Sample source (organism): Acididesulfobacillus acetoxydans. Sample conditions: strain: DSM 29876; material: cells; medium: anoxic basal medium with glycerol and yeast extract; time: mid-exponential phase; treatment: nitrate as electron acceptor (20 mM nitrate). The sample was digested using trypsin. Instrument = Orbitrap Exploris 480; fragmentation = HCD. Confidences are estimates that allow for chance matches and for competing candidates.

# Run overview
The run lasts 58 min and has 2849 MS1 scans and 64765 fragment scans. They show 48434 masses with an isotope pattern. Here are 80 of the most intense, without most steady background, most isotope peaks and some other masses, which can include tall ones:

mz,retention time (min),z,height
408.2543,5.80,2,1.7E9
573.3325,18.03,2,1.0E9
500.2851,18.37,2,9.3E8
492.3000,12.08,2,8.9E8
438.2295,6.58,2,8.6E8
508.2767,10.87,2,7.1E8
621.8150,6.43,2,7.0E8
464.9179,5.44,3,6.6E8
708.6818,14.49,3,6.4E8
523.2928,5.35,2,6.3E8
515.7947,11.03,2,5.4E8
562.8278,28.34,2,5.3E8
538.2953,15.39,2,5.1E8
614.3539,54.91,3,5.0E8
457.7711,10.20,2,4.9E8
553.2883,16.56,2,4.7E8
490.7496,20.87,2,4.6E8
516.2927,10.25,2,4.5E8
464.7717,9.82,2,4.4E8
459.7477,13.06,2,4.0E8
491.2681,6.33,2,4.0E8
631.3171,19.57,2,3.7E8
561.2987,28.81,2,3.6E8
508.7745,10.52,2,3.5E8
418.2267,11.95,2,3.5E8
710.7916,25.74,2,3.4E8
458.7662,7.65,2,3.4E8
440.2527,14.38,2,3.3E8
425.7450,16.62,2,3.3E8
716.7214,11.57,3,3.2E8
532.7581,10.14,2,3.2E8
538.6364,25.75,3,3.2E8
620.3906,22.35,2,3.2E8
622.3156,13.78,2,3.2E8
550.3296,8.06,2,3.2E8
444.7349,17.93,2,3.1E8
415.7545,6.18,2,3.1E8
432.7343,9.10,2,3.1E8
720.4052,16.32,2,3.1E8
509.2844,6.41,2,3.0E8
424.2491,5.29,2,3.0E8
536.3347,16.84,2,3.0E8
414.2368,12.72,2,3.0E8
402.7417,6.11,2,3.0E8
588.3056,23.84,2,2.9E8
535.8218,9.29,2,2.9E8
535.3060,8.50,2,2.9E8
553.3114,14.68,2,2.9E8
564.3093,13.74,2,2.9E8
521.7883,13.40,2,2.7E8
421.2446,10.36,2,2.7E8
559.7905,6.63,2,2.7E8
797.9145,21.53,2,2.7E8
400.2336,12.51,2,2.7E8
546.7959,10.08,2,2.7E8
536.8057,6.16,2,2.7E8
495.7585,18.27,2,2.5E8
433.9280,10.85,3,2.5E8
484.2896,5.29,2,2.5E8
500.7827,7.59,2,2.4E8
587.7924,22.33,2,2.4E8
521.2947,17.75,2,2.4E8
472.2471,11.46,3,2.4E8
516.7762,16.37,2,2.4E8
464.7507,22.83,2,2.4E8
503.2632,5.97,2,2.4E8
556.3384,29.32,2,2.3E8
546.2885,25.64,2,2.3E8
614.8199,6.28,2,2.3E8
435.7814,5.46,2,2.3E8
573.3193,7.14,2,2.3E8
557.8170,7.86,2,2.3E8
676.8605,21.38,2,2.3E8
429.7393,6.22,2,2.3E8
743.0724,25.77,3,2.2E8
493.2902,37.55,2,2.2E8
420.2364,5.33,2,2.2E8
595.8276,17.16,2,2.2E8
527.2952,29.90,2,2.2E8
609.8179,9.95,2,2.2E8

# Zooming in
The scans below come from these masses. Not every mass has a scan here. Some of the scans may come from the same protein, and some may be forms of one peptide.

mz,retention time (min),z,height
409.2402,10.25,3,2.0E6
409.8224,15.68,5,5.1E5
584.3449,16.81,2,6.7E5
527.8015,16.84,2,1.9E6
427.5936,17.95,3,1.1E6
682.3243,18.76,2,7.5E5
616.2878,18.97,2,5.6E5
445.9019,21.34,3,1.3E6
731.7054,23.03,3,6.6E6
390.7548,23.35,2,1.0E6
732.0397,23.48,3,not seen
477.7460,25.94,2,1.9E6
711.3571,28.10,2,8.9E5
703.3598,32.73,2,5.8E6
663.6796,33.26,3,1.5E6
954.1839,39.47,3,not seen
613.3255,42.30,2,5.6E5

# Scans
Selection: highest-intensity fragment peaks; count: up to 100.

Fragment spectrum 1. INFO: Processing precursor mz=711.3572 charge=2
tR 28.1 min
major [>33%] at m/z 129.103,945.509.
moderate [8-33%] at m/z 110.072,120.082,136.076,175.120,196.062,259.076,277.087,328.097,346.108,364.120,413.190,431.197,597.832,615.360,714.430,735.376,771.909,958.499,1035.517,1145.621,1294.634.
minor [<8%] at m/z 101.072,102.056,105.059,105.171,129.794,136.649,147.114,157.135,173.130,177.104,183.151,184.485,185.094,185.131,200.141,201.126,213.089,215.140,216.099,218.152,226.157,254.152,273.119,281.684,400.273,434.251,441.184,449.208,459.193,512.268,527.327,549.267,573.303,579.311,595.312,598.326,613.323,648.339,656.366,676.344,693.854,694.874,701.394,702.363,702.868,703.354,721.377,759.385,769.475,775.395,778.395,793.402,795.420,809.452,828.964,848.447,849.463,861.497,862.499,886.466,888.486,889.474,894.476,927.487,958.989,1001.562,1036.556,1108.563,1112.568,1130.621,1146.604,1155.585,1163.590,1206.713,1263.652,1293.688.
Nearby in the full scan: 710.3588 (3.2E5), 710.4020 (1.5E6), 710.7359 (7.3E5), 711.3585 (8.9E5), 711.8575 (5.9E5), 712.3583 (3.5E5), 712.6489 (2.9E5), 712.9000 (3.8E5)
Ions assigned: a1 = 102.056; y1-H2O = 129.103; y1 = 147.114; b2-CH4SO = 213.089; b2-H2O = 259.076; b2 = 277.087; b3-H2O = 346.108; b3 = 364.120; y3 = 434.251; b4-H2O = 459.193; y4 = 549.267; y10(2+) = 573.303; int(PLSVDT) = 613.323; y5 = 648.339; precursor-H2O(2+) = 702.363; precursor-H2O(2+) M+1 = 702.868; y6 = 735.376; y7 = 848.447; y8-H2O = 927.487; y8 = 945.509; y10 = 1145.621
Proposed peptide: EM[Oxidation]SIPLSVDTWK
Certainty: confident, 99%

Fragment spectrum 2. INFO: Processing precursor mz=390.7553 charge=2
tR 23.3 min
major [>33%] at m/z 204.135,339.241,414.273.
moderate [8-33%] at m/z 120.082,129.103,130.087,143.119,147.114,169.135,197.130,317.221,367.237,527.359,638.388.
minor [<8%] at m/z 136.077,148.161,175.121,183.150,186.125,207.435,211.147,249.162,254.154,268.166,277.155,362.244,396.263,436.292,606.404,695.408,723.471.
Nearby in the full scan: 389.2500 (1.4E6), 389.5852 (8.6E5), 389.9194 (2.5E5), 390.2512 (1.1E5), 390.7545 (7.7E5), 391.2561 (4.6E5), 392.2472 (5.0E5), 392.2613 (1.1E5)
Ions assigned: y1-H2O = 129.103; y1-NH3 = 130.087; a2 = 143.119; y1 = 147.114; int(LT[Dehydrated]-CO) = 169.135; int(LP-CO) = 183.150; y2-H2O = 186.125; int(LT[Dehydrated]) = 197.130; y2 = 204.135; int(LP) = 211.147; b3 = 254.154; int(PLG) = 268.166; y3 = 317.221; a4 = 339.241; y7(2+) = 362.244; b4 = 367.237; y4-H2O = 396.263; y4 = 414.273; y5 = 527.359; y7 = 723.471
Proposed peptide: GLT[Dehydrated]LPLGK
Certainty: fairly confident, 85%
Runners-up: something else - doubtful, 15%

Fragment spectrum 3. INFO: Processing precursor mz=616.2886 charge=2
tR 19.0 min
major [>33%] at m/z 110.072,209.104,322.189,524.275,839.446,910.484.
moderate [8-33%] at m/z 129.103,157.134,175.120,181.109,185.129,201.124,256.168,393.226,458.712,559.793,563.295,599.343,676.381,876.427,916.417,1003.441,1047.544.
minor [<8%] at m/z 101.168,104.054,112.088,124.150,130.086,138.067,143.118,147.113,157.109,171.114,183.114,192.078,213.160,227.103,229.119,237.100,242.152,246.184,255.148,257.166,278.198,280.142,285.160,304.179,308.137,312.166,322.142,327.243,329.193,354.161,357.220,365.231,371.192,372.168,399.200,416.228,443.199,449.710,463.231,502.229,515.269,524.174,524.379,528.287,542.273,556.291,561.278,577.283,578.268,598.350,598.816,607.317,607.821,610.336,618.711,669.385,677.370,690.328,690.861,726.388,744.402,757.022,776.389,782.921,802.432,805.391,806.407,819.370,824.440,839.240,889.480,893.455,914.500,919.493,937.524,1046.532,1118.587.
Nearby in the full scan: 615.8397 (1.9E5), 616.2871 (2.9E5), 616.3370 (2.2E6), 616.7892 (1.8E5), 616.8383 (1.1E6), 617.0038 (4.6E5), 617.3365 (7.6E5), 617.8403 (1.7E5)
Ions assigned: immonium R-NH3 = 112.088; y1-H2O = 157.109; y1 = 175.120; a2 = 201.124; b2 = 229.119; y7-H2O(2+) = 449.710; y7(2+) = 458.712; y8(2+) = 502.229; y4 = 561.278; y5 = 690.328; y6 = 819.370; y7 = 916.417; y8 = 1003.441
Proposed peptide: EVSPEEEWAR
Certainty: fairly confident, 90%
Probably co-isolated: IAHAYLFSGPR/2 at m/z 616.34, with b2 = 185.129; b3 = 322.189; y3 = 329.193; b4 = 393.226; y4 = 416.228; b5 = 556.291; y5 = 563.295; y6 = 676.381; y7 = 839.446; y8 = 910.484; y9 = 1047.544

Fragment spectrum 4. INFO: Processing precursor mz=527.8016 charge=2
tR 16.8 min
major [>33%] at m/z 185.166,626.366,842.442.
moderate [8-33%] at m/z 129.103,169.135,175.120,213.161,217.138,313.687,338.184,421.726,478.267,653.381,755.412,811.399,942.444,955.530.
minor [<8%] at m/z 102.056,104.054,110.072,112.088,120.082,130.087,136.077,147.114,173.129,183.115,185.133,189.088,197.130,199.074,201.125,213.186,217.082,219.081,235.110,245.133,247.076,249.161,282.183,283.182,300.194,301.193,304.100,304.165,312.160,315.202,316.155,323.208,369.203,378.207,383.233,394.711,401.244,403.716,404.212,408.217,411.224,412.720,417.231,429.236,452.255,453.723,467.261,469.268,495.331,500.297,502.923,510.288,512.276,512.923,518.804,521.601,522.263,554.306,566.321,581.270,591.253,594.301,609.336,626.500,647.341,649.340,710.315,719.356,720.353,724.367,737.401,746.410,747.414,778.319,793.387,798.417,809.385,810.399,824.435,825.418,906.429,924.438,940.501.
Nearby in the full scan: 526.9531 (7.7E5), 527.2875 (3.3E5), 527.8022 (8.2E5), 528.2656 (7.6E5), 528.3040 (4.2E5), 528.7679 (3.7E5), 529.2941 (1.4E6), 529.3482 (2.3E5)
Ions assigned: immonium E = 102.056; immonium R-NH3 = 112.088; int(LS-CO) = 173.129; y1 = 175.120; int(LS-H2O) = 183.115; a2 = 185.166; int(SE-CO) = 189.088; int(SE-H2O) = 199.074; int(LS) = 201.125; b2 = 213.161; int(SE) = 217.082; b3-H2O = 282.183; b3 = 300.194; y2 = 304.165; y5(2+) = 313.687; int(PPK) = 323.208; y6-H2O(2+) = 369.203; y6(2+) = 378.207; a4 = 401.244; b4-H2O = 411.224; y7-H2O(2+) = 412.720; y7(2+) = 421.726; b4 = 429.236; int(EPPK) = 452.255; y8(2+) = 478.267; y5-NH3 = 609.336; y5 = 626.366; y6-H2O = 737.401; y6 = 755.412; y7-H2O = 824.435; y7-NH3 = 825.418; y7 = 842.442; y8 = 955.530
Proposed peptide: VLSEPPKER
Certainty: confident, 99%

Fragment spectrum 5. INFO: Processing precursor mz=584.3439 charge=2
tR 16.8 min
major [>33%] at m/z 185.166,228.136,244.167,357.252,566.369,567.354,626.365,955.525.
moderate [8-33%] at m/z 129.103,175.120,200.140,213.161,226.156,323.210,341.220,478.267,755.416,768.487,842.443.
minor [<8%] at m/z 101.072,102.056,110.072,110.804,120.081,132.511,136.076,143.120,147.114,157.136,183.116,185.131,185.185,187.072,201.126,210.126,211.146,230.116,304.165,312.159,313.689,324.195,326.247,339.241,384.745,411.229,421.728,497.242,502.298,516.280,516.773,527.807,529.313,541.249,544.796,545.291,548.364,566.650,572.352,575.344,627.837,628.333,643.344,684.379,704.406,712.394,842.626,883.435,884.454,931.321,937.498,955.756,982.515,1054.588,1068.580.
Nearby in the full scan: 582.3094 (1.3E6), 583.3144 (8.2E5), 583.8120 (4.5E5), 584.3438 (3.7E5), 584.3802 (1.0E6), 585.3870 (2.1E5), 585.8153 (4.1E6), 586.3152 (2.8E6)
Relative to scan 4, this peptide measures about 113.08 Da heavier. Shared peaks include scan 4's y2, y5, y5(2+), y6, y7, y7(2+), y8 and y8(2+). Moved by the same mass: scan 4's b2 to 326.247 (b3 here).
Ions assigned: immonium E = 102.056; y1 = 175.120; a2 = 185.166; b2 = 213.161; y2 = 304.165; y5(2+) = 313.689; int(PPK) = 323.210; b3 = 326.247; y7(2+) = 421.728; y8(2+) = 478.267; y9(2+) = 527.807; y4 = 529.313; precursor-H2O(2+) = 575.344; y5 = 626.365; y6 = 755.416; y7 = 842.443; y8-H2O = 937.498; y8 = 955.525; y9 = 1054.588
Proposed peptide: LVLSEPPKER
Certainty: confident, 99%

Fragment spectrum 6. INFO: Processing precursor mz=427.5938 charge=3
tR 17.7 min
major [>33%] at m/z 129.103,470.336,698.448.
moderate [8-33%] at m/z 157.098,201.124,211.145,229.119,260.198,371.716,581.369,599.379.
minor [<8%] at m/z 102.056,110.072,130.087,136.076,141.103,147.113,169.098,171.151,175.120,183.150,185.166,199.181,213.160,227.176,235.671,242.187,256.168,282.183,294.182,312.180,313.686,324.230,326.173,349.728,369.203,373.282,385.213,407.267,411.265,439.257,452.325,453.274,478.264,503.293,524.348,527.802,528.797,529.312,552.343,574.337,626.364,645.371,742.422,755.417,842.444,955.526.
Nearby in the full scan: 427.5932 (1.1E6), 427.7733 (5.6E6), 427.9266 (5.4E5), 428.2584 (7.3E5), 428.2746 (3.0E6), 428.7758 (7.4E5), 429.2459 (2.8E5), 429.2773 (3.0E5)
Relative to scan 5, this peptide measures about 113.09 Da heavier. Shared peaks include scan 5's y4, y5, y5(2+), y6, y7, y8, y8(2+) and y9(2+).
Ions assigned: immonium E = 102.056; y1 = 175.120; a2 = 199.181; b2 = 227.176; y5(2+) = 313.686; y6-H2O(2+) = 369.203; y8(2+) = 478.264; y9(2+) = 527.802; y4 = 529.312; y5 = 626.364; y6 = 755.417; y7 = 842.444; y8 = 955.526
Proposed peptide: LLVLSEPPKER
Certainty: fairly confident, 90%
Probably co-isolated: GVVEPILK/2 at m/z 427.77, with y1 = 147.113; b2 = 157.098; b3 = 256.168; y2 = 260.198; y3 = 373.282; b4 = 385.213; y4 = 470.336; y5 = 599.379; y6 = 698.448

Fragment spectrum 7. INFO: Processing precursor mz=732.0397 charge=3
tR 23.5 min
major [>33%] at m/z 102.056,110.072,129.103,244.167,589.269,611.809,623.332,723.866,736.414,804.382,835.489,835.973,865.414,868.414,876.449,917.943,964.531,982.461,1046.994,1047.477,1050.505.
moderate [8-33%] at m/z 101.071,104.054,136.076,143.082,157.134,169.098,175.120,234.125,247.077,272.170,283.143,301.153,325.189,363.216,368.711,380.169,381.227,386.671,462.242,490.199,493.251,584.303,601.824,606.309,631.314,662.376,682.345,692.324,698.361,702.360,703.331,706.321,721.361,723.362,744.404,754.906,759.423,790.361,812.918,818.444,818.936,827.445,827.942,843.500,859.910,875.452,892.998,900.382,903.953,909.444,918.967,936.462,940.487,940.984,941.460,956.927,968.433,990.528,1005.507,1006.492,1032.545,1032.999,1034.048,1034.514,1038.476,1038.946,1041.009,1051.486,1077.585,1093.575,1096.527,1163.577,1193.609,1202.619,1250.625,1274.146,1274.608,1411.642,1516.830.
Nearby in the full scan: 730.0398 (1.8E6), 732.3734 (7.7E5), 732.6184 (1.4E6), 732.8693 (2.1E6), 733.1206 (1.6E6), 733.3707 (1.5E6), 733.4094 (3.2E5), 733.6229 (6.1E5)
Ions assigned: no ion series assigned
Proposed peptide: no peptide assigned

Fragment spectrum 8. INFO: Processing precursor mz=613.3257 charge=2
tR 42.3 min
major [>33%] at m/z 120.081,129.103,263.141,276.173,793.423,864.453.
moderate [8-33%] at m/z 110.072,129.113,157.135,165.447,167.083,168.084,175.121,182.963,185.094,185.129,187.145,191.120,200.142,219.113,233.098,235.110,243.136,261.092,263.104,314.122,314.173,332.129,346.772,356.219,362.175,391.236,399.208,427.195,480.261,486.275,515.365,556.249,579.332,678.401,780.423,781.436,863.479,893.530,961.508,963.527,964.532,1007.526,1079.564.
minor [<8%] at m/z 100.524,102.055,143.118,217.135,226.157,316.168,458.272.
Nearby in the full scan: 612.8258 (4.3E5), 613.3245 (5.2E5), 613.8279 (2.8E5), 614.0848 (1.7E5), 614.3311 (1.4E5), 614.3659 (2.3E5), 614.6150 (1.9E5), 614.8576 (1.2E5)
Ions assigned: immonium F = 120.081; y1 = 175.121; a2 = 235.110; b2 = 263.104; int(DVV) = 314.173; b3 = 362.175; y4 = 480.261; y5 = 579.332; y6 = 678.401; y7 = 793.423; y8 = 864.453; y9 = 963.527; y9 M+1 = 964.532
Proposed peptide: FDVADVVSAFR
Certainty: fairly confident, 90%

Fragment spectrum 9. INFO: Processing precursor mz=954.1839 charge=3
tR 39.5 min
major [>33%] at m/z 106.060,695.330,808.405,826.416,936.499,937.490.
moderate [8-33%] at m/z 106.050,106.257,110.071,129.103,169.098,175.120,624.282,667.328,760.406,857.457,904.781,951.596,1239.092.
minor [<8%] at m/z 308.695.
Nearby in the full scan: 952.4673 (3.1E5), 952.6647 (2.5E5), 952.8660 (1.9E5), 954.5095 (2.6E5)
Ions assigned: no ion series assigned
Proposed peptide: no reliable match

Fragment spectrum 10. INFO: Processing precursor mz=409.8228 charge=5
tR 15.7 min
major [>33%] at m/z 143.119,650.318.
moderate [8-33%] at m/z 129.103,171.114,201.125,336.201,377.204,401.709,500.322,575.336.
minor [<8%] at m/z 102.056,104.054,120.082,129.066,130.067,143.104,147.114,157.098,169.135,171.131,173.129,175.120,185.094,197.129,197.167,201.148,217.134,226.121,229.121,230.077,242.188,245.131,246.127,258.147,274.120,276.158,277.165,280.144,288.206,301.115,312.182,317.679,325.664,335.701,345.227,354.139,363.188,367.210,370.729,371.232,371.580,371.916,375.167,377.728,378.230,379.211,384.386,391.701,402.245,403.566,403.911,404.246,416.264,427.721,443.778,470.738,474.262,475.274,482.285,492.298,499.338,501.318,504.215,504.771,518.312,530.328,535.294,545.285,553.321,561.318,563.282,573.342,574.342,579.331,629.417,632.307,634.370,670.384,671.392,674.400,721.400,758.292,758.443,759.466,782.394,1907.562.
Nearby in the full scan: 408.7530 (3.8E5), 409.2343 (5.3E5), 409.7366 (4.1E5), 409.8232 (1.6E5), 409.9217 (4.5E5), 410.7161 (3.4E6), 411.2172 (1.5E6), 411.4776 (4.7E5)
Ions assigned: immonium E = 102.056; immonium M = 104.054; y1 = 175.120; y5(2+) = 277.165; b3 = 280.144; y2 = 312.182; y7(2+) = 363.188; b4 = 379.211; y8(2+) = 391.701; y4 = 482.285; b5 = 492.298; b9(2+) = 504.771; y5 = 553.321; b10(2+) = 561.318; y8 = 782.394
Proposed peptide: AAHVLKQEMLAAGGDAAVHR
Certainty: fairly confident, 90%

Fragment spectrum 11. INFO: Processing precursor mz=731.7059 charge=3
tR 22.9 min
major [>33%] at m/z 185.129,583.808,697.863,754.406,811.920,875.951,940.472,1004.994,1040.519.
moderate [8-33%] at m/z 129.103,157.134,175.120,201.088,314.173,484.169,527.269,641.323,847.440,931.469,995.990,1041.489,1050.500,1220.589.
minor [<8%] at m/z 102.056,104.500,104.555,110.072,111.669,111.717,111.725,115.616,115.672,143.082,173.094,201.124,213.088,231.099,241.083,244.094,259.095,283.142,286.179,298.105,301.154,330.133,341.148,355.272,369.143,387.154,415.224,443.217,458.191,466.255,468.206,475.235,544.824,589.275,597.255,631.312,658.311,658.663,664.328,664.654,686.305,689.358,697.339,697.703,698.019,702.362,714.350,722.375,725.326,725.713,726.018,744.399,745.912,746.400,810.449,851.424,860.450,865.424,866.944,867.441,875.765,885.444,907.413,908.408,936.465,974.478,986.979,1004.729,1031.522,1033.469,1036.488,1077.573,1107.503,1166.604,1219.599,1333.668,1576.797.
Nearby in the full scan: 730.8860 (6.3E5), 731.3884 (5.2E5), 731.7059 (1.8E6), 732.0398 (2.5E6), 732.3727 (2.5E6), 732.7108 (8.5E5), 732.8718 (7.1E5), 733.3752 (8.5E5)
Ions assigned: immonium E = 102.056; immonium H = 110.072; a2 = 157.134; int(AE-CO) = 173.094; y1 = 175.120; b2 = 185.129; int(AE) = 201.088; int(EE-CO) = 231.099; int(EE-H2O) = 241.083; int(GAD) = 244.094; int(EE) = 259.095; a3 = 286.179; b3 = 314.173; int(AEE) = 330.133; int(AEEG) = 387.154; a4 = 415.224; b4 = 443.217; y4 = 466.255; y10(2+) = 527.269; y11(2+) = 583.808; y12(2+) = 641.323; a7 = 658.311; b7 = 686.305; y13(2+) = 697.863; y14(2+) = 754.406; y15(2+) = 811.920; y16(2+) = 847.440; y17-H2O(2+) = 866.944; y17-NH3(2+) = 867.441; y17(2+) = 875.951; y18-H2O(2+) = 931.469; y18(2+) = 940.472; y19-H2O(2+) = 995.990; y19(2+) = 1004.994; y20(2+) = 1040.519; y11 = 1166.604
Proposed peptide: LAEEGADILDIGGESTRPGHR
Certainty: confident, 99%
Probably co-isolated: AAASINAYLNGENR/2 at m/z 732.37, with b2 = 143.082; b4 = 301.154; y5 = 589.275; y6 = 702.362; y7 = 865.424; y8 = 936.465; y9 = 1050.500

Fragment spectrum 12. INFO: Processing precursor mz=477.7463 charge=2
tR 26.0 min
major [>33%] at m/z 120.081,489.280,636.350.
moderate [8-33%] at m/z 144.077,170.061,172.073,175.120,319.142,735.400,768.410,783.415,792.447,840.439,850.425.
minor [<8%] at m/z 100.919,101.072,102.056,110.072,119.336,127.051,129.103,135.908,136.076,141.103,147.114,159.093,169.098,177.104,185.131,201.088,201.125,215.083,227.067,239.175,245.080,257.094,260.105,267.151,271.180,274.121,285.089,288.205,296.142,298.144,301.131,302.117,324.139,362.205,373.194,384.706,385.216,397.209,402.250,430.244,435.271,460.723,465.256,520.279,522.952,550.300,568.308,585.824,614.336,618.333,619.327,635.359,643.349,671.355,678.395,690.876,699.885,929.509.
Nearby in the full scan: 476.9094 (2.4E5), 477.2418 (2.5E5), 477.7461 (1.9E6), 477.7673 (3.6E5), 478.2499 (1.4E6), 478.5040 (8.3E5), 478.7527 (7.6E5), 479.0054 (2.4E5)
Ions assigned: immonium F = 120.081; a2 = 144.077; b2 = 172.073; y1 = 175.120; y2-NH3 = 271.180; y2 = 288.205; b3-H2O = 301.131; b3-NH3 = 302.117; b3 = 319.142; y3 = 402.250; y4 = 489.280; y5-H2O = 618.333; y5-NH3 = 619.327; y5 = 636.350; y6 = 783.415; y7 = 840.439
Proposed peptide: NGFFSNLR
Certainty: confident, 99%

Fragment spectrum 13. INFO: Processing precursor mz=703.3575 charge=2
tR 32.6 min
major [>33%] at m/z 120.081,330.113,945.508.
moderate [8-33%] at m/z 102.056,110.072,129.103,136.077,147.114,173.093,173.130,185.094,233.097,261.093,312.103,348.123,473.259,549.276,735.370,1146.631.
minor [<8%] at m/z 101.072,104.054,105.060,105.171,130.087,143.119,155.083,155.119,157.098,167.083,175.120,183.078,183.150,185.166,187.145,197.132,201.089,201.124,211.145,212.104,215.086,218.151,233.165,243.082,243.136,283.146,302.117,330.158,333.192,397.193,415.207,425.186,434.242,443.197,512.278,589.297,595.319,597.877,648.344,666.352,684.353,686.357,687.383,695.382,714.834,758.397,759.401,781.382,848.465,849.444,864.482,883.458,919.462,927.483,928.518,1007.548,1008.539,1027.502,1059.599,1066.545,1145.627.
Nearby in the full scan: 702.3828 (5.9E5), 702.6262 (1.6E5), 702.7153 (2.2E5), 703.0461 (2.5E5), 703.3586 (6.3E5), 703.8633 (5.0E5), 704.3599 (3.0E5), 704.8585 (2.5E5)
Relative to scan 1, this peptide measures about 16.00 Da lighter. The peaks in common include that scan's y1, y3, y4, y5, y6, y7, y8 and y10. Shifted by that mass: that scan's b2 to 261.093, b3 to 348.123.
Ions assigned: a1 = 102.056; immonium M = 104.054; y1-H2O = 129.103; y1-NH3 = 130.087; y1 = 147.114; int(SI-CO) = 173.130; int(IP-CO) = 183.150; int(SI) = 201.124; int(IP) = 211.145; a2 = 233.097; b2-H2O = 243.082; b2 = 261.093; b3-H2O = 330.113; y2 = 333.192; b3 = 348.123; y3 = 434.242; b4-H2O = 443.197; y8(2+) = 473.259; int(PLSVD) = 512.278; y4 = 549.276; y5 = 648.344; y6 = 735.370; y7 = 848.465; y8-H2O = 927.483; y8 = 945.508; y10 = 1145.627; y10 M+1 = 1146.631
Proposed peptide: EMSIPLSVDTWK
Certainty: confident, 99%

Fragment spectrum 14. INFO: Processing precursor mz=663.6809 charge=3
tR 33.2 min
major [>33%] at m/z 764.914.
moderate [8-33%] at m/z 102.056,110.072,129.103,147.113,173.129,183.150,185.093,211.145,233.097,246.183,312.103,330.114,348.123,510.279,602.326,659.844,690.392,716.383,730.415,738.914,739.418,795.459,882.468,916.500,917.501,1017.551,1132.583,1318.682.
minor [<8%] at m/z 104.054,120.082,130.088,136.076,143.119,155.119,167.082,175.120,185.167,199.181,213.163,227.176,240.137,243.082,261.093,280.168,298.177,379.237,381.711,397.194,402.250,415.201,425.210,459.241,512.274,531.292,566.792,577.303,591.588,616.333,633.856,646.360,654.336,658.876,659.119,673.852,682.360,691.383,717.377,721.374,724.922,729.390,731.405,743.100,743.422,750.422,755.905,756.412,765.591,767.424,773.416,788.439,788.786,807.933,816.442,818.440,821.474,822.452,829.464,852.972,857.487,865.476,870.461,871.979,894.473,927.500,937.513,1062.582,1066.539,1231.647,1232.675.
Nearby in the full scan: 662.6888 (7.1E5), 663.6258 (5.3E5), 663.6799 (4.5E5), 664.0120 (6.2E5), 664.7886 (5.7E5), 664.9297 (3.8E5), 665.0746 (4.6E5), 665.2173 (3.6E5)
Against scan 13, this peptide measures about 583.32 Da heavier. Shared peaks include that scan's b2 and b3. Shifted by that mass: that scan's y2 to 916.500 (y8 here), y3 to 1017.551 (y9 here), y4 to 1132.583 (y10 here), y5 to 1231.647 (y11 here), y6 to 1318.682 (y12 here).
Ions assigned: a1 = 102.056; immonium M = 104.054; y1 = 175.120; int(IP-CO) = 183.150; int(IP) = 211.145; a2 = 233.097; b2-H2O = 243.082; b2 = 261.093; int(SIP-H2O) = 280.168; int(SIP) = 298.177; b3-H2O = 330.114; b3 = 348.123; y4 = 402.250; int(PLSVD) = 512.274; y5 = 531.292; y10(2+) = 566.792; y6 = 602.326; y11(2+) = 616.333; y12(2+) = 659.844; y13(2+) = 716.383; y7 = 730.415; y14-H2O(2+) = 755.905; y14-H2O(2+) M+1 = 756.412; y14(2+) = 764.914; y8 = 916.500; y8 M+1 = 917.501; y9 = 1017.551; y10 = 1132.583; y11 = 1231.647; y12 = 1318.682
Proposed peptide: EMSIPLSVDTWKAEVAGR
Certainty: confident, 99%

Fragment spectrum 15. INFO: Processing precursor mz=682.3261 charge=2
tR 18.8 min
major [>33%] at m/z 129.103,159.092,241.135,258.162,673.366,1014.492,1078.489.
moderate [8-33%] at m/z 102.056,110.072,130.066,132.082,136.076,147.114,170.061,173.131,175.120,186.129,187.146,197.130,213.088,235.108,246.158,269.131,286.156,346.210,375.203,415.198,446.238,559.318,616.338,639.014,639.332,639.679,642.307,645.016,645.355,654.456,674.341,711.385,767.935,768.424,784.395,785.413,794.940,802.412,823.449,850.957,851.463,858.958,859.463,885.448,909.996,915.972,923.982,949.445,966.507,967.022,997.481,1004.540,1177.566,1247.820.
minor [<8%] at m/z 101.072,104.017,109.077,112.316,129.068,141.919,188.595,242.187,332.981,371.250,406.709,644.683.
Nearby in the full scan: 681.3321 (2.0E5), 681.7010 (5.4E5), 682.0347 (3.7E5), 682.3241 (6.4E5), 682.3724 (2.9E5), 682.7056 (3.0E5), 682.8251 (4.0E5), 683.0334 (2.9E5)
Ions assigned: immonium E = 102.056; immonium W = 159.092; y1 = 175.120; y2 = 246.158; a2 = 258.162; b2 = 286.156; y3 = 375.203; b3 = 415.198; y4 = 446.238; y5 = 559.318; y6 = 673.366; y7-H2O = 784.395; y7 = 802.412; y8-CH4SO = 885.448; y8 = 949.445; y9-CH4SO = 1014.492; y9 = 1078.489; y10 = 1177.566
Proposed peptide: WVEM[Oxidation]ENLAEAR
Certainty: confident, 99%

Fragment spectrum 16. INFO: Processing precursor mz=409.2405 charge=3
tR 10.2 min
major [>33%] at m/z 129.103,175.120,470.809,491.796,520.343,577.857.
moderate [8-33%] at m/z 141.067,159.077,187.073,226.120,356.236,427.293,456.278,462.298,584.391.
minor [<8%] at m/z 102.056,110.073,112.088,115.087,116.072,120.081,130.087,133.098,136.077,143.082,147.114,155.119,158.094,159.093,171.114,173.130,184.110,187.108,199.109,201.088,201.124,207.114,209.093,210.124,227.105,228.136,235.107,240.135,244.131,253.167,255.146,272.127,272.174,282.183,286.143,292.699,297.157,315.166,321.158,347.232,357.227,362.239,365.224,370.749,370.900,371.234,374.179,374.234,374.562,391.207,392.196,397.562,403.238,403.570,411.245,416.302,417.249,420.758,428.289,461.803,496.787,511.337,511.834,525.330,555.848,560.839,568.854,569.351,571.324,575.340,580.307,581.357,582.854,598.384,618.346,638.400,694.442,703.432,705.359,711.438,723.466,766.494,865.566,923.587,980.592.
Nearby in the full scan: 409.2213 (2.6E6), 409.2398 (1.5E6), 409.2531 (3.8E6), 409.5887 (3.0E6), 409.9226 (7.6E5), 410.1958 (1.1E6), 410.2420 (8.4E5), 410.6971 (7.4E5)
Ions assigned: immonium E = 102.056; immonium R-NH3 = 112.088; y1-NH3 = 158.094; y1 = 175.120; b2-H2O = 226.120; b2-NH3 = 227.105; b2 = 244.131; y2-NH3 = 255.146; int(AAE) = 272.127; y2 = 272.174; b3-H2O = 297.157; b3 = 315.166; y6(2+) = 356.236; y10(3+) = 370.900; y10(3+) M+1 = 371.234; b8-NH3(2+) = 391.207; precursor-H2O(3+) = 403.238; precursor-NH3(3+) = 403.570; y3-NH3 = 411.245; y7(2+) = 420.758; y8(2+) = 456.278; y9(2+) = 491.796; y10(2+) = 555.848; y5-NH3 = 581.357; y5 = 598.384; y6-NH3 = 694.442
Proposed peptide: DKAAELGLRPR
Certainty: confident, 99%

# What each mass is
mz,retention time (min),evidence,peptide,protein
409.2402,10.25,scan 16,DKAAELGLRPR,Acetyl-CoA acetyltransferase (A0A8S0W7Y6)
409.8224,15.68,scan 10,AAHVLKQEMLAAGGDAAVHR,Dihydropteroate synthase (A0A8S0Y1S9)
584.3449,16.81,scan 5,LVLSEPPKER,Dihydropteroate synthase (A0A8S0Y1S9)
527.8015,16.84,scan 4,VLSEPPKER,Dihydropteroate synthase (A0A8S0Y1S9)
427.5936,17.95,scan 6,LLVLSEPPKER,Dihydropteroate synthase (A0A8S0Y1S9)
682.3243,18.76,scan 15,WVEM[Oxidation]ENLAEAR,Dihydropteroate synthase (A0A8S0Y1S9)
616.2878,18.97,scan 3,EVSPEEEWAR,Dihydropteroate synthase (A0A8S0Y1S9)
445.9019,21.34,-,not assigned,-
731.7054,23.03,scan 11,LAEEGADILDIGGESTRPGHR,Dihydropteroate synthase (A0A8S0Y1S9)
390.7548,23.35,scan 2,GLT[Dehydrated]LPLGK,Dihydropteroate synthase (A0A8S0Y1S9)
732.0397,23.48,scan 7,not assigned,-
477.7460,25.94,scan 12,NGFFSNLR,Acetyl-CoA acetyltransferase (A0A8S0W7Y6)
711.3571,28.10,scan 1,EM[Oxidation]SIPLSVDTWK,Dihydropteroate synthase (A0A8S0Y1S9)
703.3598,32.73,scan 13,EMSIPLSVDTWK,Dihydropteroate synthase (A0A8S0Y1S9)
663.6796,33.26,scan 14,EMSIPLSVDTWKAEVAGR,Dihydropteroate synthase (A0A8S0Y1S9)
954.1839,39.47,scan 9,not assigned,-
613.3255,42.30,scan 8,FDVADVVSAFR,Aldehyde dehydrogenase family (A0A8S0VWA3)

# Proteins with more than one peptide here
- Scans 1, 2, 3, 4, 5, 6, 10, 11, 13, 14 and 15: 10 peptides of Dihydropteroate synthase (DEACI_0549, A0A8S0Y1S9). These scans cover residues 8-18, 52-71, 116-126, 132-139, 173-203 and 214-231 of its 404 residues.
- Scans 12 and 16: 2 peptides of Acetyl-CoA acetyltransferase (DEACI_1943, A0A8S0W7Y6). These scans cover residues 14-21 and 248-258 of its 379 residues.